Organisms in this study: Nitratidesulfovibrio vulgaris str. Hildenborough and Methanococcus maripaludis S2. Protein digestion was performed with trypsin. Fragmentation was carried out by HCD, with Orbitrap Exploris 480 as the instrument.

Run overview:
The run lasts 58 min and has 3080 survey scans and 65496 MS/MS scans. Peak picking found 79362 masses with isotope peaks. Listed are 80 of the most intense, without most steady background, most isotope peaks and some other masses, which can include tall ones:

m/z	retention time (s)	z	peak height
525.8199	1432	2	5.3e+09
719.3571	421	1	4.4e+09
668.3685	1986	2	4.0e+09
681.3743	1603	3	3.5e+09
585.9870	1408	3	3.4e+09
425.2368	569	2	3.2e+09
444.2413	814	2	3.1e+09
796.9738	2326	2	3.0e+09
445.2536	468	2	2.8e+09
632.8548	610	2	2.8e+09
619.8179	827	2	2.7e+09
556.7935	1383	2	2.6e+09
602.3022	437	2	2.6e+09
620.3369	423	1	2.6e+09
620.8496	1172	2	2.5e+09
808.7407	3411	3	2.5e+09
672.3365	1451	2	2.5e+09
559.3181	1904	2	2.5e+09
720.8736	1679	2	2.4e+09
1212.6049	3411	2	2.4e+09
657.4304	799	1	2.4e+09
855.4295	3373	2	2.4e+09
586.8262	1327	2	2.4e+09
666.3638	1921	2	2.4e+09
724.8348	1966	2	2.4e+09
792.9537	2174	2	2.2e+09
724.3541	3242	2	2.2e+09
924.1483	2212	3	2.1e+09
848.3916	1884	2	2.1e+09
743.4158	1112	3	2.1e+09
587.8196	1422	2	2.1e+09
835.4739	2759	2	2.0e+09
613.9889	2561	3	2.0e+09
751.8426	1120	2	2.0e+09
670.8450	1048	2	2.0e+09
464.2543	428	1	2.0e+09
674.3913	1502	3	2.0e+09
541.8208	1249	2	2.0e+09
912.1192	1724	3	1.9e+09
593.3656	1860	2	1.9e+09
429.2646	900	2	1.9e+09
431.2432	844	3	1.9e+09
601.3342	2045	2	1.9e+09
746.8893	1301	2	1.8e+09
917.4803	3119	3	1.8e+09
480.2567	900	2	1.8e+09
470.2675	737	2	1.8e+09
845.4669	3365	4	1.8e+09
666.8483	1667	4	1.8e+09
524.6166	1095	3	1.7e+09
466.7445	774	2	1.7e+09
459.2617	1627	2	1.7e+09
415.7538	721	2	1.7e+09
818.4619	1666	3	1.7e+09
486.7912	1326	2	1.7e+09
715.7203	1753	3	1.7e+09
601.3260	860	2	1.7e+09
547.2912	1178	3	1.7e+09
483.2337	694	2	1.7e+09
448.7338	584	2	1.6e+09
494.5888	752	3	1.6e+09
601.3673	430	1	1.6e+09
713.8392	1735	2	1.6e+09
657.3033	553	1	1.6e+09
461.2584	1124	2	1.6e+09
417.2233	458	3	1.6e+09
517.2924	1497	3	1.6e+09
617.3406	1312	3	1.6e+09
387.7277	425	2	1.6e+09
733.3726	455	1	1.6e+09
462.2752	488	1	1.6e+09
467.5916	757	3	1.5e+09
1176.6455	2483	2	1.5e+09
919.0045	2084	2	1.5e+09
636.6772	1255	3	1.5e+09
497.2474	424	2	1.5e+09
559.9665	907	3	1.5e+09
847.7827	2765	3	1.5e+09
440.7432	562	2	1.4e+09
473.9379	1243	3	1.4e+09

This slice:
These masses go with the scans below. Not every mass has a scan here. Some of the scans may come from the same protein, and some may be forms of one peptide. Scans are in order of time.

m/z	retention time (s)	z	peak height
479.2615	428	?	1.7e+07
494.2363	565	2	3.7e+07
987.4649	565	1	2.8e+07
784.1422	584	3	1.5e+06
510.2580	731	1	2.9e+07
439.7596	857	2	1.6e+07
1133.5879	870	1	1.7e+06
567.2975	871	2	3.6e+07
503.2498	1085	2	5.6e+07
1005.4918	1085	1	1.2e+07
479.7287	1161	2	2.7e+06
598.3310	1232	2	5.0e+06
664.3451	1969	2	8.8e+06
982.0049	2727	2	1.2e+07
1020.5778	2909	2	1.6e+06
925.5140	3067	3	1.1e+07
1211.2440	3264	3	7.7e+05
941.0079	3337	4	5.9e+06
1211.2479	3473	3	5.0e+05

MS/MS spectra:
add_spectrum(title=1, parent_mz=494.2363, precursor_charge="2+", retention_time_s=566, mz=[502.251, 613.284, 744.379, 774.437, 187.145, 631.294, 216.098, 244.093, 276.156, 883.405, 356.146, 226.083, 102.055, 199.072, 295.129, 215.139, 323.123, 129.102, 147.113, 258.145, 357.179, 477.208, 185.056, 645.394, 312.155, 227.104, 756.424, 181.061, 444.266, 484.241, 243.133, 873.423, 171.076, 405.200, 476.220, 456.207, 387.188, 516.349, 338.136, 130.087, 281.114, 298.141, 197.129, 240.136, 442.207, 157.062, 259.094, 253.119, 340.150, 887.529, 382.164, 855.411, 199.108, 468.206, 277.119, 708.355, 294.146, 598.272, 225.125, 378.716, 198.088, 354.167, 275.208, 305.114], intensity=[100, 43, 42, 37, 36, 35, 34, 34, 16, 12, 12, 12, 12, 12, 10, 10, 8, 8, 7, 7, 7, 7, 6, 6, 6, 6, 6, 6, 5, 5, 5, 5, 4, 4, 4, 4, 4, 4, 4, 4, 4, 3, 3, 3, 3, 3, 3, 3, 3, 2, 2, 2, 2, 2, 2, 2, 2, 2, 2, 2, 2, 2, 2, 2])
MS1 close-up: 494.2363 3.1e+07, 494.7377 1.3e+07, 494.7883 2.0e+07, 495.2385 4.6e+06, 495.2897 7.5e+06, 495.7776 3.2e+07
Peak assignments:
| m/z | ion |
|---|---|
| 102.055 | Imm-E |
| 129.102 | y1-H2O |
| 130.087 | y1-NH3 |
| 147.113 | y1 |
| 199.108 | internal EP-CO |
| 215.139 | internal EI-CO |
| 216.098 | a2 |
| 225.125 | internal EI-H2O |
| 226.083 | b2-H2O |
| 227.104 | internal EP |
| 243.133 | internal EI |
| 244.093 | b2 |
| 258.145 | y2-H2O |
| 259.094 | internal EE |
| 276.156 | y2 |
| 338.136 | internal EPE-H2O |
| 340.150 | b3-NH3 |
| 356.146 | internal EPE |
| 357.179 | b3 |
| 387.188 | y3-H2O |
| 405.200 | y3 |
| 468.206 | b4-H2O |
| 484.241 | y4-H2O |
| 502.251 | y4 |
| 613.284 | y5-H2O |
| 631.294 | y5 |
| 744.379 | y6 |
| 855.411 | y7-H2O |
| 873.423 | y7 |
Assignment: NEIEPEEK
Probability correct: 99%

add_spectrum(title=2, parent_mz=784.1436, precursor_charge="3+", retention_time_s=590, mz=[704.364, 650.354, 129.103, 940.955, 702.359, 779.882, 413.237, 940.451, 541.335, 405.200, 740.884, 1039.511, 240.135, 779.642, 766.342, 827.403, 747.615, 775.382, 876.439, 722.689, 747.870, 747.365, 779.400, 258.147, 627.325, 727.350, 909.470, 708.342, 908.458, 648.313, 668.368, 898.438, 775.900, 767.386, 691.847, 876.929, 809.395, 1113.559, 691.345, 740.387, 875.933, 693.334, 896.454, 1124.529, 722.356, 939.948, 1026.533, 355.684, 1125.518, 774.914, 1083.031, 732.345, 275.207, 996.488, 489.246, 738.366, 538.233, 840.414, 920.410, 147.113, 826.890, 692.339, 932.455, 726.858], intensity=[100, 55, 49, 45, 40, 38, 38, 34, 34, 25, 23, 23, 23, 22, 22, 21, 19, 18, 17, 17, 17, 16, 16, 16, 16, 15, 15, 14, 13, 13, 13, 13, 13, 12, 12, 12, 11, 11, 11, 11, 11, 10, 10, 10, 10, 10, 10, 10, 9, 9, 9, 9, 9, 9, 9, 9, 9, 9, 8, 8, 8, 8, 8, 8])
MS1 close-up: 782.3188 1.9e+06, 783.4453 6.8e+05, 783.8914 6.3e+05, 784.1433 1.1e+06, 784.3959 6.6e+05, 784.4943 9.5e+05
Peak assignments: nothing assigned
Assignment: unidentified

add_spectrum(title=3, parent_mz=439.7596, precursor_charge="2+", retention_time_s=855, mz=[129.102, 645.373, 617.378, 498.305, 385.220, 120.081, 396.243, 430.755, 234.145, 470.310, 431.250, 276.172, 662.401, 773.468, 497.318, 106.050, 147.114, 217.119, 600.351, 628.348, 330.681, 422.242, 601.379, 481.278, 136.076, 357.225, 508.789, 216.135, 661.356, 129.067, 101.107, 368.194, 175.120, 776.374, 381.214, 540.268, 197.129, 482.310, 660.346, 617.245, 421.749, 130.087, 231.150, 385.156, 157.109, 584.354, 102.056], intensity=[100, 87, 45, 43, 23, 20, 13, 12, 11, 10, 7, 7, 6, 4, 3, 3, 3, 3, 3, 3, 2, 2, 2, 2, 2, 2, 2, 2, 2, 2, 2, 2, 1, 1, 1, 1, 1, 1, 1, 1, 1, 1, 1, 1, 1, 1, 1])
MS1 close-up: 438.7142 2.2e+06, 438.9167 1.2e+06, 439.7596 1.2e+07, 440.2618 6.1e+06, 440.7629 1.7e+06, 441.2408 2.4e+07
Peak assignments: nothing assigned
Assignment: unknown

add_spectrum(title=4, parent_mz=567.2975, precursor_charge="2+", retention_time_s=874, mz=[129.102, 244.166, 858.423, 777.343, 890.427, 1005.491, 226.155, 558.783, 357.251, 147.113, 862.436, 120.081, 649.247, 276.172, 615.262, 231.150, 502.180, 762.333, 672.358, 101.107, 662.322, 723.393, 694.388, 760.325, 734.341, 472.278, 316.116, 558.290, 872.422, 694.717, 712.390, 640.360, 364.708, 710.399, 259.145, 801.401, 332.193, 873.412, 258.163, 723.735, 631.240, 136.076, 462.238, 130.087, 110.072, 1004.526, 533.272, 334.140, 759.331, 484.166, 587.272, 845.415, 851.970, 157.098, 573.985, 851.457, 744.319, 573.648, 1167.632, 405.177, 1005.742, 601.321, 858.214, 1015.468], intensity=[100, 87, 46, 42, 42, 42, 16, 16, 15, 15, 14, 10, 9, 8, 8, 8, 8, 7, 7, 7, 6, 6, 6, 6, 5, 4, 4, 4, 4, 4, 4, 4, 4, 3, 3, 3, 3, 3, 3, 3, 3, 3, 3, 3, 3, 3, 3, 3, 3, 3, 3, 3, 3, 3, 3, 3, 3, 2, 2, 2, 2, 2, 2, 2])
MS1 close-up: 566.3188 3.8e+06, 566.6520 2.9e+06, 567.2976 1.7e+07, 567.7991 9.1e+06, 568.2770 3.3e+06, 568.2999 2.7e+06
Peak assignments:
| m/z | ion |
|---|---|
| 101.107 | a1 |
| 120.081 | Imm-F |
| 129.102 | y1-H2O |
| 130.087 | y1-NH3 |
| 147.113 | y1 |
| 226.155 | y2-H2O |
| 244.166 | y2 |
| 258.163 | b2-H2O |
| 259.145 | b2-NH3 |
| 276.172 | b2 |
| 316.116 | internal AED |
| 334.140 | internal FGE |
| 357.251 | y3 |
| 405.177 | internal FGEA |
| 462.238 | b4 |
| 472.278 | y4 |
| 533.272 | b5 |
| 558.290 | precursor-H2O 2+ |
| 558.783 | precursor-NH3 2+ |
| 601.321 | y5 |
| 662.322 | b6 |
| 672.358 | y6 |
| 759.331 | b7-H2O |
| 777.343 | b7 |
| 801.401 | y7 |
| 858.423 | y8 |
| 862.436 | a8 |
| 872.422 | b8-H2O |
| 890.427 | b8 |
| 1005.491 | y9 |
Assignment: KFGEAEDIPK
Probability correct: 99%

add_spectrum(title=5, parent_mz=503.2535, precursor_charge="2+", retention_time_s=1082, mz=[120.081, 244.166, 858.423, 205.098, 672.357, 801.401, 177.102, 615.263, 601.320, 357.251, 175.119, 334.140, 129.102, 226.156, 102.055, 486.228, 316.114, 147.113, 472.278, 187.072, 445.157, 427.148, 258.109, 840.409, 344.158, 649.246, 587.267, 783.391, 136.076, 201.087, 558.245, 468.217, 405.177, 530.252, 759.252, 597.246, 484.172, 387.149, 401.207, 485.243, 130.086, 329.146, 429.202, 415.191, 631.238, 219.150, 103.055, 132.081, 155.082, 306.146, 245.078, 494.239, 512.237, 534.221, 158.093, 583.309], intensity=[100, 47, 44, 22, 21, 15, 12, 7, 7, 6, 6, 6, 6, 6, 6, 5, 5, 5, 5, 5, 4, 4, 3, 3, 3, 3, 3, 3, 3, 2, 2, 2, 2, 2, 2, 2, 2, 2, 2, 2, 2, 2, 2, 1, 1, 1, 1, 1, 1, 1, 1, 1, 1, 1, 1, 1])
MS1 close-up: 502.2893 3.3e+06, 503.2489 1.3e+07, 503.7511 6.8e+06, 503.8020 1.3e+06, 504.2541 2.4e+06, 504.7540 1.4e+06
Compared with scan 4, this peptide measures about 128.09 Da lighter. Shared peaks include scan 4's y1, y2, y3, y4, y5, y6, y7 and y8. Shifted by that mass: that scan's b4 to 334.140 (b3 here), b5 to 405.177 (b4 here), b6 to 534.221 (b5 here), b7 to 649.246 (b6 here).
Peak assignments:
| m/z | ion |
|---|---|
| 102.055 | Imm-E |
| 120.081 | Imm-F |
| 129.102 | y1-H2O |
| 130.086 | y1-NH3 |
| 147.113 | y1 |
| 177.102 | a2 |
| 187.072 | internal GE |
| 201.087 | internal EA |
| 205.098 | b2 |
| 226.156 | y2-H2O |
| 244.166 | y2 |
| 245.078 | internal ED |
| 258.109 | internal GEA |
| 306.146 | a3 |
| 316.114 | internal AED |
| 334.140 | b3 |
| 357.251 | y3 |
| 387.149 | internal GEAE |
| 401.207 | y7 2+ |
| 405.177 | b4 |
| 429.202 | internal AEDI |
| 445.157 | internal EAED |
| 472.278 | y4 |
| 494.239 | precursor-H2O 2+ |
| 534.221 | b5 |
| 583.309 | y5-H2O |
| 601.320 | y5 |
| 631.238 | b6-H2O |
| 649.246 | b6 |
| 672.357 | y6 |
| 783.391 | y7-H2O |
| 801.401 | y7 |
| 840.409 | y8-H2O |
| 858.423 | y8 |
Assignment: FGEAEDIPK
Probability correct: 90%

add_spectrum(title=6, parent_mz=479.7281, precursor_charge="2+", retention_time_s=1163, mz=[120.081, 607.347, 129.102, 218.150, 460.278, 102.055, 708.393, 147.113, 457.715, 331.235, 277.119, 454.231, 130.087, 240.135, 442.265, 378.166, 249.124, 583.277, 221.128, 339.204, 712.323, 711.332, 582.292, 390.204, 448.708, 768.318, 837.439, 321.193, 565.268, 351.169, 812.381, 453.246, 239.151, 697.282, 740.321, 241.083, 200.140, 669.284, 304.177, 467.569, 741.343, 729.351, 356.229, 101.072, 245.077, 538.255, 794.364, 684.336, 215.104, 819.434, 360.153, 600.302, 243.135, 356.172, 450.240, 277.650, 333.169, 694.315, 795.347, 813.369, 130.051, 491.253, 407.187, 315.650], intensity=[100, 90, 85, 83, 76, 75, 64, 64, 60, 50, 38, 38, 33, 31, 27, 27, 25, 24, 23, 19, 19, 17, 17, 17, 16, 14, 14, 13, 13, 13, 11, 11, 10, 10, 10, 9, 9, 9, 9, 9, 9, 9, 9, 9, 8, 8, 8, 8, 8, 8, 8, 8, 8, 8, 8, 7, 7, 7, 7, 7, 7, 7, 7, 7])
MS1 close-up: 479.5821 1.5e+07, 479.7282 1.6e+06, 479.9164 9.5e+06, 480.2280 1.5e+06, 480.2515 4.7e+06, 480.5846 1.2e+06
Peak assignments: nothing assigned
Assignment: no peptide assigned
Some peaks fit a peptide that may have been co-isolated: QKVDEETFEIAK (3+), giving y1 147.113, y2 218.150, y3 331.235, b3 356.229, y4 460.278, b5 600.302, y5 607.347, y6 708.393, y7 837.439

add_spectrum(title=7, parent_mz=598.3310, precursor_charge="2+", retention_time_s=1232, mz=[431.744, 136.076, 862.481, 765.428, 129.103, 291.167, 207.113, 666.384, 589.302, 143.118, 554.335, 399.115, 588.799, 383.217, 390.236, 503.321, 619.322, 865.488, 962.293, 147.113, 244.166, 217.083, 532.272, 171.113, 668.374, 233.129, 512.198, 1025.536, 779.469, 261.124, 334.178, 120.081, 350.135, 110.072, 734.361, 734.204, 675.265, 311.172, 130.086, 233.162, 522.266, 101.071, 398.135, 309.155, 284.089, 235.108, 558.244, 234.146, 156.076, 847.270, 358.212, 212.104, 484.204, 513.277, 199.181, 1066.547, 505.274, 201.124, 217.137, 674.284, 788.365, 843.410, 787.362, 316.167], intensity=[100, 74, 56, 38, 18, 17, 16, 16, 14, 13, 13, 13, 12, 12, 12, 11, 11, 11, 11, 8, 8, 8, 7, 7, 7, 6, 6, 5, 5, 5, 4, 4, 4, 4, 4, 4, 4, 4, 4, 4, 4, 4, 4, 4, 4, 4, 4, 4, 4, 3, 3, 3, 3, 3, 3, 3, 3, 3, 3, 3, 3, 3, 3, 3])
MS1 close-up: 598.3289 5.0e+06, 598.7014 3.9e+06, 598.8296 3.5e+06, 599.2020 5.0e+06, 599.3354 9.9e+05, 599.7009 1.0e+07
Peak assignments:
| m/z | ion |
|---|---|
| 129.103 | y1-H2O |
| 130.086 | y1-NH3 |
| 136.076 | Imm-Y |
| 143.118 | a2 |
| 147.113 | y1 |
| 171.113 | b2 |
| 212.104 | internal PN |
| 233.129 | internal YP-CO |
| 244.166 | y2 |
| 261.124 | internal YP |
| 309.155 | internal PPN |
| 311.172 | internal NPV |
| 316.167 | b3-H2O |
| 334.178 | b3 |
| 358.212 | y3 |
| 383.217 | y7 2+ |
| 431.744 | y8 2+ |
| 505.274 | internal PPNPV |
| 513.277 | y9 2+ |
| 522.266 | internal PNPVN |
| 554.335 | y5 |
| 619.322 | internal PPNPVN |
| 668.374 | y6 |
| 765.428 | y7 |
| 862.481 | y8 |
| 1025.536 | y9 |
Assignment: GIYPPNPVNPK
Probability correct: 99%

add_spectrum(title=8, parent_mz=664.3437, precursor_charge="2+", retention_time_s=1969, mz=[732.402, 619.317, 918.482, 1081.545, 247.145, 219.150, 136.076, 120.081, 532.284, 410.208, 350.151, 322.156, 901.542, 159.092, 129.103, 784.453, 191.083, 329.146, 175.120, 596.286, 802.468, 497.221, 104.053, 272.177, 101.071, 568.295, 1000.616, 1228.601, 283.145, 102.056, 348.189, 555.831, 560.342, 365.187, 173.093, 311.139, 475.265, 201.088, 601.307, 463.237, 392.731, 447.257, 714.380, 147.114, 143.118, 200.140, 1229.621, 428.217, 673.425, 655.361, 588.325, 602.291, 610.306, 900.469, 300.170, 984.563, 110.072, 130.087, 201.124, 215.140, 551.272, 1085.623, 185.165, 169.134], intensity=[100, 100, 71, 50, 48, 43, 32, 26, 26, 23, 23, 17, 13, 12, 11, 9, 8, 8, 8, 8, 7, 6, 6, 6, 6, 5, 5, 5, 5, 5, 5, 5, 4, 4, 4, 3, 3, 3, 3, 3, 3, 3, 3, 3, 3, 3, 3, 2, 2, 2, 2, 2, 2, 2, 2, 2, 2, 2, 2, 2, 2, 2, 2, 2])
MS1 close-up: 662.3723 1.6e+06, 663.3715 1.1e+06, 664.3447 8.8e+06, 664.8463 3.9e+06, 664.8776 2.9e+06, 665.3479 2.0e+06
Peak assignments:
| m/z | ion |
|---|---|
| 120.081 | Imm-F |
| 136.076 | Imm-Y |
| 159.092 | Imm-W |
| 175.120 | y1 |
| 201.124 | internal IS |
| 219.150 | a2 |
| 247.145 | b2 |
| 272.177 | internal WI-CO |
| 283.145 | internal FY-CO |
| 300.170 | internal WI |
| 311.139 | internal FY |
| 322.156 | internal YW-CO |
| 350.151 | internal YW |
| 410.208 | b3 |
| 463.237 | internal YWI |
| 475.265 | y4 |
| 497.221 | internal FYW |
| 532.284 | y5 |
| 568.295 | a4 |
| 596.286 | b4 |
| 601.307 | y6-H2O |
| 602.291 | y6-NH3 |
| 610.306 | internal FYWI |
| 619.317 | y6 |
| 732.402 | y7 |
| 900.469 | y8-H2O |
| 918.482 | y8 |
| 1081.545 | y9 |
Assignment: VFYWISGSNVR
Probability correct: 99%
Further peaks fit a co-eluting peptide: AEQVVEILVSGGK (2+), giving y1 147.114, b2 201.088, b3 329.146, y4 348.189, b4 428.217, y5 447.257, y6 560.342, y7 673.425, y8 802.468, y9 901.542

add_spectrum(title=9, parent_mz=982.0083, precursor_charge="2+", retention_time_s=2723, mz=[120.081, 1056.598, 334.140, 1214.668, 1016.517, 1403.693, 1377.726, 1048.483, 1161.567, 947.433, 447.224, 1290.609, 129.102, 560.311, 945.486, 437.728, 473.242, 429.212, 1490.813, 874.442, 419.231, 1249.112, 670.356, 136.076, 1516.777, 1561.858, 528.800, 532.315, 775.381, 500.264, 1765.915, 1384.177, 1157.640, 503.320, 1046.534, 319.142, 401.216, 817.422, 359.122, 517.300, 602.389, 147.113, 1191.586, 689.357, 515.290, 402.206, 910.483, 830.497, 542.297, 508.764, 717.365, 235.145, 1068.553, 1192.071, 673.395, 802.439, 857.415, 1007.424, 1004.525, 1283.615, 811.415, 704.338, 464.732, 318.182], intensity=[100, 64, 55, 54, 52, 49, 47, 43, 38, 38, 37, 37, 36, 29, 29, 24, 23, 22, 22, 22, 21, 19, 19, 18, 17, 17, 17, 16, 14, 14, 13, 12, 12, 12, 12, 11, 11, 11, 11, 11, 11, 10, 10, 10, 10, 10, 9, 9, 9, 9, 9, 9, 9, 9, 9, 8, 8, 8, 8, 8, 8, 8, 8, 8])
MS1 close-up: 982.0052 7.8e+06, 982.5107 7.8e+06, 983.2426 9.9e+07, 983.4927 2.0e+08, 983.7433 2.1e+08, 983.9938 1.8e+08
Peak assignments:
| m/z | ion |
|---|---|
| 120.081 | Imm-F |
| 129.102 | y1-H2O |
| 147.113 | y1 |
| 318.182 | internal GFL |
| 334.140 | b3 |
| 419.231 | a4 |
| 429.212 | b4-H2O |
| 447.224 | b4 |
| 517.300 | y4 |
| 532.315 | a5 |
| 542.297 | b5-H2O |
| 560.311 | b5 |
| 673.395 | b6 |
| 775.381 | y6 |
| 802.439 | b7 |
| 947.433 | y8 |
| 1048.483 | y9 |
| 1161.567 | y10 |
| 1290.609 | y11 |
| 1403.693 | y12 |
| 1516.777 | y13 |
Assignment: EGFLILELTGDEEQIEK
Probability correct: 99%

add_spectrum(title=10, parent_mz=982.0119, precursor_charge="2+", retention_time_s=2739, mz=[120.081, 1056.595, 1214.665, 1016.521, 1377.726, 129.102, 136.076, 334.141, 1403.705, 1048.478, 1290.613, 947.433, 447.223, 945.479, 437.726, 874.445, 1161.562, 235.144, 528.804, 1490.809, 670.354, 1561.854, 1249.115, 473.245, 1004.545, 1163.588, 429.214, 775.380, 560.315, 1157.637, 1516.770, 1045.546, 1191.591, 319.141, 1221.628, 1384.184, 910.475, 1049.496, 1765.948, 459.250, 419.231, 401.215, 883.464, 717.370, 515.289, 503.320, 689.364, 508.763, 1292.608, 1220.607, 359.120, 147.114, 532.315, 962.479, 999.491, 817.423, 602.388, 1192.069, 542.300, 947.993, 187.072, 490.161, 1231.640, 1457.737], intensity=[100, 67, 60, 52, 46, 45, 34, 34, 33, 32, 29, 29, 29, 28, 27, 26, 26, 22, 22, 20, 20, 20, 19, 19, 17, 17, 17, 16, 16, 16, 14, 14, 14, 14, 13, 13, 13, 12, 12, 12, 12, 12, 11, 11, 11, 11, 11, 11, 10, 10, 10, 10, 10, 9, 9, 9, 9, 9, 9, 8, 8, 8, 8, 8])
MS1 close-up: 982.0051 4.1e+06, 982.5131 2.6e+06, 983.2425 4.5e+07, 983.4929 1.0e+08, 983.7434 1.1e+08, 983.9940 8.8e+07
The same precursor as scan 9 and at about the same time. Recurring here: scan 9's y1, y6, y8, y9, y10, y11, y12 and y13.
Peak assignments:
| m/z | ion |
|---|---|
| 120.081 | Imm-F |
| 129.102 | y1-H2O |
| 147.114 | y1 |
| 187.072 | b2 |
| 334.141 | b3 |
| 419.231 | a4 |
| 429.214 | b4-H2O |
| 447.223 | b4 |
| 532.315 | a5 |
| 542.300 | b5-H2O |
| 560.315 | b5 |
| 775.380 | y6 |
| 947.433 | y8 |
| 1048.478 | y9 |
| 1161.562 | y10 |
| 1290.613 | y11 |
| 1403.705 | y12 |
| 1516.770 | y13 |
Assignment: EGFLILELTGDEEQIEK
Probability correct: 90%

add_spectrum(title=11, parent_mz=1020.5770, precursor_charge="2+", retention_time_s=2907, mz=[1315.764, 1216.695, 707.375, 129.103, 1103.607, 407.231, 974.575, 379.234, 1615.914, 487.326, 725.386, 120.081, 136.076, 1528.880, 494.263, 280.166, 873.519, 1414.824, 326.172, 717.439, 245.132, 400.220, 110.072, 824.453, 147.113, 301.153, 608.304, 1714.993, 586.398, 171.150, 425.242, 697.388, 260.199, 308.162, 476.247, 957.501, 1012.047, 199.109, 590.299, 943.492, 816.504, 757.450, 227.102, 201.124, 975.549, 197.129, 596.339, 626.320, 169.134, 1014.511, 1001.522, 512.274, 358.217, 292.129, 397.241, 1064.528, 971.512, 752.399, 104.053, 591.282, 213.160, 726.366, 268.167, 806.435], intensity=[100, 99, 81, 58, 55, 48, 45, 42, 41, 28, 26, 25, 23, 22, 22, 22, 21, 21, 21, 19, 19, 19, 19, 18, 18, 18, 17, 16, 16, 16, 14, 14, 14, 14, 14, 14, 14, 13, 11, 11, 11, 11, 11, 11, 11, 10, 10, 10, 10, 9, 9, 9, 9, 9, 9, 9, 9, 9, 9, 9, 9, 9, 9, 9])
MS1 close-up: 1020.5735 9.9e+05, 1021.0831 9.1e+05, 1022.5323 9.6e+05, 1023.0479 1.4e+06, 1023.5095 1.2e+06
Peak assignments:
| m/z | ion |
|---|---|
| 104.053 | Imm-M |
| 129.103 | y1-H2O |
| 147.113 | y1 |
| 169.134 | internal PV-CO |
| 197.129 | internal PV |
| 199.109 | a2 |
| 213.160 | internal VL |
| 227.102 | b2 |
| 260.199 | y2 |
| 301.153 | internal VSN |
| 308.162 | b3-H2O |
| 326.172 | b3 |
| 400.220 | internal VVSN |
| 407.231 | b4-H2O |
| 425.242 | b4 |
| 487.326 | y4 |
| 494.263 | b5-H2O |
| 512.274 | b5 |
| 586.398 | y5 |
| 596.339 | internal PVVSNV |
| 608.304 | b6-H2O |
| 626.320 | b6 |
| 697.388 | a7 |
| 707.375 | b7-H2O |
| 717.439 | y6 |
| 725.386 | b7 |
| 806.435 | b8-H2O |
| 816.504 | y7 |
| 824.453 | b8 |
| 873.519 | y8 |
| 974.575 | y9 |
| 1012.047 | precursor-NH3 2+ |
| 1103.607 | y10 |
| 1216.695 | y11 |
| 1315.764 | y12 |
| 1414.824 | y13 |
| 1528.880 | y14 |
| 1615.914 | y15 |
| 1714.993 | y16 |
Assignment: EPVVSNVVLETGVMVNILK
Probability correct: 99%

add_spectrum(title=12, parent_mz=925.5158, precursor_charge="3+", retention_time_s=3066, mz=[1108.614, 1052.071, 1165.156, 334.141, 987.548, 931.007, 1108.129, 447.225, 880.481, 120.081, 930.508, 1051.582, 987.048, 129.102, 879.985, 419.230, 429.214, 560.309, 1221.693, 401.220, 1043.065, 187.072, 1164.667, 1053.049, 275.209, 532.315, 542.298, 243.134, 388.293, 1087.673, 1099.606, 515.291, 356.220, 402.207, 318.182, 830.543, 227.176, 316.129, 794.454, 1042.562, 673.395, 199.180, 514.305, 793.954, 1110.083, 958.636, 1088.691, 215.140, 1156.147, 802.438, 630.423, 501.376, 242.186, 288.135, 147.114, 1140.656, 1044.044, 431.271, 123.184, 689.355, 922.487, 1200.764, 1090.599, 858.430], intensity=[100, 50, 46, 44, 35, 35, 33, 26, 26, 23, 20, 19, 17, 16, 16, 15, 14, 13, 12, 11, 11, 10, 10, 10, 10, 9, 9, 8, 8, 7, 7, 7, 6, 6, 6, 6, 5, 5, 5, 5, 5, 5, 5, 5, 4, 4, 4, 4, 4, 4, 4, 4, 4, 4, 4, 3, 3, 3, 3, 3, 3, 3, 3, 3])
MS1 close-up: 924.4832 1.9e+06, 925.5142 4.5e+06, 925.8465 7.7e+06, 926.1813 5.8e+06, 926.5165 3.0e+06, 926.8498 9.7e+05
Against scan 10, the neutral mass is about 811.52 Da heavier. Recurring here: scan 10's b2, b3, b4, b5 and y1.
Peak assignments:
| m/z | ion |
|---|---|
| 120.081 | Imm-F |
| 129.102 | y1-H2O |
| 147.114 | y1 |
| 187.072 | b2 |
| 199.180 | internal LI-CO |
| 215.140 | internal LT |
| 227.176 | internal LI |
| 242.186 | internal LK |
| 243.134 | internal LE |
| 275.209 | y2 |
| 316.129 | b3-H2O |
| 318.182 | internal GFL |
| 334.141 | b3 |
| 356.220 | internal ILE |
| 388.293 | y3 |
| 419.230 | a4 |
| 429.214 | b4-H2O |
| 431.271 | internal GFLI |
| 447.225 | b4 |
| 501.376 | y4 |
| 532.315 | a5 |
| 542.298 | b5-H2O |
| 560.309 | b5 |
| 630.423 | y5 |
| 673.395 | b6 |
| 793.954 | y13 2+ |
| 794.454 | y13 2+ 13C |
| 802.438 | b7 |
| 830.543 | y7 |
| 879.985 | y15 2+ |
| 880.481 | y15 2+ 13C |
| 930.508 | y16 2+ |
| 931.007 | y16 2+ 13C |
| 958.636 | y8 |
| 987.048 | y17 2+ |
| 987.548 | y17 2+ 13C |
| 1042.562 | y18-H2O 2+ |
| 1043.065 | y18-NH3 2+ |
| 1051.582 | y18 2+ |
| 1087.673 | y9 |
| 1099.606 | y19-NH3 2+ |
| 1156.147 | y20-NH3 2+ |
| 1164.667 | y20 2+ |
| 1200.764 | y10 |
Assignment: EGFLILELTGDEEQIEKSIEILKK
Probability correct: 99%

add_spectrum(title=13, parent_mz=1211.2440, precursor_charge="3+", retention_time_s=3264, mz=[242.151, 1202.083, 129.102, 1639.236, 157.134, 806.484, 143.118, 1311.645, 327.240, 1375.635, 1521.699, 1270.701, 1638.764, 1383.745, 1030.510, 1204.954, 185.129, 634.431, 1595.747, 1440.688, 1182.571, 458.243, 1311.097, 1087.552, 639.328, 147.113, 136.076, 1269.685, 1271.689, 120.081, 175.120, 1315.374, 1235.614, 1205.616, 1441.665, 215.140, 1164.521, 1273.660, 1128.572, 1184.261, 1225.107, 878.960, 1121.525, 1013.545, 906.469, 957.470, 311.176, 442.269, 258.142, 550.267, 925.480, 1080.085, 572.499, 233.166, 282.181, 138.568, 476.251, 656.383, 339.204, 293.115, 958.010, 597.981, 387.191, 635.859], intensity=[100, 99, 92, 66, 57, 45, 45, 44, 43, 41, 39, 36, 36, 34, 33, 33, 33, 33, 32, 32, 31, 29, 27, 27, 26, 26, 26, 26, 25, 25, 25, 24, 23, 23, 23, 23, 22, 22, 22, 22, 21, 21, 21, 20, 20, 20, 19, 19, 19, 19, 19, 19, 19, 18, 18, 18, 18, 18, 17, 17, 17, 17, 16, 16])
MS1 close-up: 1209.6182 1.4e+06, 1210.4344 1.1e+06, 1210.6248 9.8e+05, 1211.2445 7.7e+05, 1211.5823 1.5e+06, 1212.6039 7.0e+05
Peak assignments:
| m/z | ion |
|---|---|
| 120.081 | Imm-F |
| 129.102 | y1-H2O |
| 136.076 | Imm-Y |
| 147.113 | y1 |
| 157.134 | a2 |
| 185.129 | b2 |
| 242.151 | b3 |
| 387.191 | internal TLGD |
| 442.269 | b5 |
| 634.431 | y5 |
| 806.484 | y7 |
| 1164.521 | b11-H2O |
| 1225.107 | y21 2+ |
| 1311.097 | y23 2+ |
| 1375.635 | y24 2+ |
| 1383.745 | y12 |
| 1521.699 | y26 2+ |
| 1638.764 | y28 2+ |
Assignment: ALGISFYEEGDLNYETSNEDSEFTLGDFIKVK as its M+1 isotope
Probability correct: 90%

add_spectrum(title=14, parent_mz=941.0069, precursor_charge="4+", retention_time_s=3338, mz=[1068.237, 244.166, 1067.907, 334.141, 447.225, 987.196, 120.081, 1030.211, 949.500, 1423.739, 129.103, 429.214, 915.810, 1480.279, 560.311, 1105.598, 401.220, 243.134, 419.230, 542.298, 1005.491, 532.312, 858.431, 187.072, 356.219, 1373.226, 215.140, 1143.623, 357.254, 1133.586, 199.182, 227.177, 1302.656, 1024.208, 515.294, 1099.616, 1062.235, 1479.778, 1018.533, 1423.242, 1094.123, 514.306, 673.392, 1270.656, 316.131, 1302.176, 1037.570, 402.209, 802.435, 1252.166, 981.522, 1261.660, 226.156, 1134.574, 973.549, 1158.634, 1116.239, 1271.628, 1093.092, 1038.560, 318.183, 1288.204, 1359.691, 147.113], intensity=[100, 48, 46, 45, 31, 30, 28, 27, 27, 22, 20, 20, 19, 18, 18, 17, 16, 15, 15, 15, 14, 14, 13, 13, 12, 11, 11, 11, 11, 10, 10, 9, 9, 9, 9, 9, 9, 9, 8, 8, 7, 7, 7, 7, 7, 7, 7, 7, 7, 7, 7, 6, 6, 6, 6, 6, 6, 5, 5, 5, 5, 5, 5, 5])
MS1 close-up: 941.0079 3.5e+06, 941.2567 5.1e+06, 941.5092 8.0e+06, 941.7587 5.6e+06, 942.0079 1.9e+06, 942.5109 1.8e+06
Relative to scan 12, this peptide measures about 986.47 Da heavier. The peaks in common include that scan's b2, b3, b4, b5, b6, b7 and y1. Moved by the same mass, divided by the ion's charge: that scan's y15 2+ to 1373.226 (y24 2+ here), y16 2+ to 1423.739 (y25 2+ here), y17 2+ to 1480.279 (y26 2+ here).
Peak assignments:
| m/z | ion |
|---|---|
| 120.081 | Imm-F |
| 129.103 | y1-H2O |
| 147.113 | y1 |
| 187.072 | b2 |
| 199.182 | internal LI-CO |
| 215.140 | internal LT |
| 226.156 | y2-H2O |
| 227.177 | internal LI |
| 243.134 | internal LE |
| 244.166 | y2 |
| 316.131 | b3-H2O |
| 318.183 | internal GFL |
| 334.141 | b3 |
| 356.219 | internal ILE |
| 357.254 | y3 |
| 419.230 | a4 |
| 429.214 | b4-H2O |
| 447.225 | b4 |
| 532.312 | a5 |
| 542.298 | b5-H2O |
| 560.311 | b5 |
| 673.392 | b6 |
| 802.435 | b7 |
| 858.431 | y8 |
| 915.810 | y24 3+ |
| 949.500 | y25 3+ |
| 987.196 | y26 3+ |
| 1005.491 | y9 |
| 1030.211 | y27 3+ |
| 1037.570 | y18 2+ |
| 1067.907 | y28 3+ |
| 1068.237 | y28 3+ 13C |
| 1094.123 | y19 2+ |
| 1105.598 | y29 3+ |
| 1133.586 | y10 |
| 1373.226 | y24 2+ |
| 1423.739 | y25 2+ |
| 1480.279 | y26 2+ |
Assignment: EGFLILELTGDEEQIEKSIEILKKFGEAEDIPK
Probability correct: 99%

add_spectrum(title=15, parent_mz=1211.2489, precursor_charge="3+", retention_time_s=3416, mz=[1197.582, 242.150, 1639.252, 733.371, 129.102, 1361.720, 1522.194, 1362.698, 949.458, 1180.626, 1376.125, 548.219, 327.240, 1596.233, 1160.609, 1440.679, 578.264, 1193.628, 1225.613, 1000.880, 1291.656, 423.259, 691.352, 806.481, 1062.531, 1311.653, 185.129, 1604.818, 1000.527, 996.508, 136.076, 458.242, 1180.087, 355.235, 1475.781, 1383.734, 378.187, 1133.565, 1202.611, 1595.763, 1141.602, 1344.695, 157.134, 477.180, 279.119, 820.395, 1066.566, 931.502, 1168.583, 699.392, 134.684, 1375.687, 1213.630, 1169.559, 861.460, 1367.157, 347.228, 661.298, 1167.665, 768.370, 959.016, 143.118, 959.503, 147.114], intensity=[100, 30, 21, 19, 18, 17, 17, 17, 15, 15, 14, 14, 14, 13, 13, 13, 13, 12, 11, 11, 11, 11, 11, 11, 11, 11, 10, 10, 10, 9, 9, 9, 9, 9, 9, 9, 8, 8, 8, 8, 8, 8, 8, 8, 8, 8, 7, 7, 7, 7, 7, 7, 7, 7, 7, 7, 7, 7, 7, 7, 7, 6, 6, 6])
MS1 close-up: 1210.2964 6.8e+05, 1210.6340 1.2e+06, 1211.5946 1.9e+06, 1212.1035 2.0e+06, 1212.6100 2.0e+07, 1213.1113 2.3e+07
Peak assignments:
| m/z | ion |
|---|---|
| 129.102 | y1-H2O |
| 136.076 | Imm-Y |
| 147.114 | y1 |
| 157.134 | a2 |
| 185.129 | b2 |
| 242.150 | b3 |
| 327.240 | a4 |
| 355.235 | b4 |
| 806.481 | y7 |
| 1167.665 | y10 |
| 1376.125 | y24 2+ |
| 1383.734 | y12 |
| 1440.679 | y25 2+ |
| 1522.194 | y26 2+ |
| 1639.252 | y28 2+ |
Assignment: ALGISFYEEGDLNYETSN[+0.9840]EDSEFTLGDFIKVK
Probability correct: 40%
Could also be: ALGISFYEEGDLN[+0.9840]YETSNEDSEFTLGDFIKVK (prob. 40%)

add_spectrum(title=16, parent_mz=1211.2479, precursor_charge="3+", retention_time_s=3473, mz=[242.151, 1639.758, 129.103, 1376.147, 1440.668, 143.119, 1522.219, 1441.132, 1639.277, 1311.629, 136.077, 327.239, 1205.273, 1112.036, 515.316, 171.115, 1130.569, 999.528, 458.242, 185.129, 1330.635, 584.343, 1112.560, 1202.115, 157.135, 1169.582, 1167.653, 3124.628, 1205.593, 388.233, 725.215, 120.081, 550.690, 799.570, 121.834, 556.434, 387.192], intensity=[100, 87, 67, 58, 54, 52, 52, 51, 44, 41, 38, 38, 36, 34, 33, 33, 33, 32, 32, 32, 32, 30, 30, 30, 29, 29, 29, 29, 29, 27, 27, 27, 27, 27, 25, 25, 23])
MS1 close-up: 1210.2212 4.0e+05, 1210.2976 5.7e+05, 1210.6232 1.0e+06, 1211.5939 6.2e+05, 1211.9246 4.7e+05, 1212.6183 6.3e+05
Peak assignments:
| m/z | ion |
|---|---|
| 120.081 | Imm-F |
| 129.103 | y1-H2O |
| 136.077 | Imm-Y |
| 157.135 | a2 |
| 185.129 | b2 |
| 242.151 | b3 |
| 387.192 | internal TLGD |
| 584.343 | y10 2+ |
| 1112.036 | y19 2+ |
| 1205.593 | precursor-NH3 3+ |
| 1311.629 | y23 2+ |
| 1376.147 | y24 2+ |
| 1440.668 | y25 2+ |
| 1522.219 | y26 2+ |
| 1639.277 | y28 2+ |
Assignment: ALGISFYEEGDLNYETSN[+0.9840]EDSEFTLGDFIKVK
Probability correct: 45%

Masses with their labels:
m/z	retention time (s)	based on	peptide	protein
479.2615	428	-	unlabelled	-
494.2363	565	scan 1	NEIEPEEK	Conserved hypothetical archaeal protein (Q6LWR1)
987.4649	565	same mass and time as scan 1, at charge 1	NEIEPEEK	Conserved hypothetical archaeal protein (Q6LWR1)
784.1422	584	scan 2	unlabelled	-
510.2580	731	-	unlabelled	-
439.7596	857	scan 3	unlabelled	-
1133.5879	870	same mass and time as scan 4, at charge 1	KFGEAEDIPK	Ferredoxin (Q6LXJ2)
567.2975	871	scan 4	KFGEAEDIPK	Ferredoxin (Q6LXJ2)
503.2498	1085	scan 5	FGEAEDIPK	Ferredoxin (Q6LXJ2)
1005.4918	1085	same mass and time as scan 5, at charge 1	FGEAEDIPK	Ferredoxin (Q6LXJ2)
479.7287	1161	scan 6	unlabelled	-
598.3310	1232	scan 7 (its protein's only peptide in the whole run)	GIYPPNPVNPK	korD (rests on one peptide)
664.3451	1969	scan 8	VFYWISGSNVR	Ferredoxin (Q6LXJ2)
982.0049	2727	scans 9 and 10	EGFLILELTGDEEQIEK	Ferredoxin (Q6LXJ2)
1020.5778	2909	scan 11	EPVVSNVVLETGVMVNILK	Ferredoxin (Q6LXJ2)
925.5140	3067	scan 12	EGFLILELTGDEEQIEKSIEILKK	Ferredoxin (Q6LXJ2)
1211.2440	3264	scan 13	ALGISFYEEGDLNYETSNEDSEFTLGDFIKVK as its M+1 isotope	Conserved hypothetical archaeal protein (Q6LWR1)
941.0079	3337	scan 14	EGFLILELTGDEEQIEKSIEILKKFGEAEDIPK	Ferredoxin (Q6LXJ2)
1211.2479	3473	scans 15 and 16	ALGISFYEEGDLNYETSN[+0.9840]EDSEFTLGDFIKVK (only a guess)	Conserved hypothetical archaeal protein (Q6LWR1), if the peptide is right

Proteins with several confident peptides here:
- Scans 1 and 13: 2 peptides of Conserved hypothetical archaeal protein (MMP1646, Q6LWR1). These scans cover residues 109-116 and 124-155 of its 158 residues. Scans 15 and 16 may belong here too.
- Scans 4, 5, 8, 9, 10, 11, 12 and 14: 7 peptides of Ferredoxin (MMP1358, Q6LXJ2). These scans cover residues 5-34 and 41-73 of its 132 residues.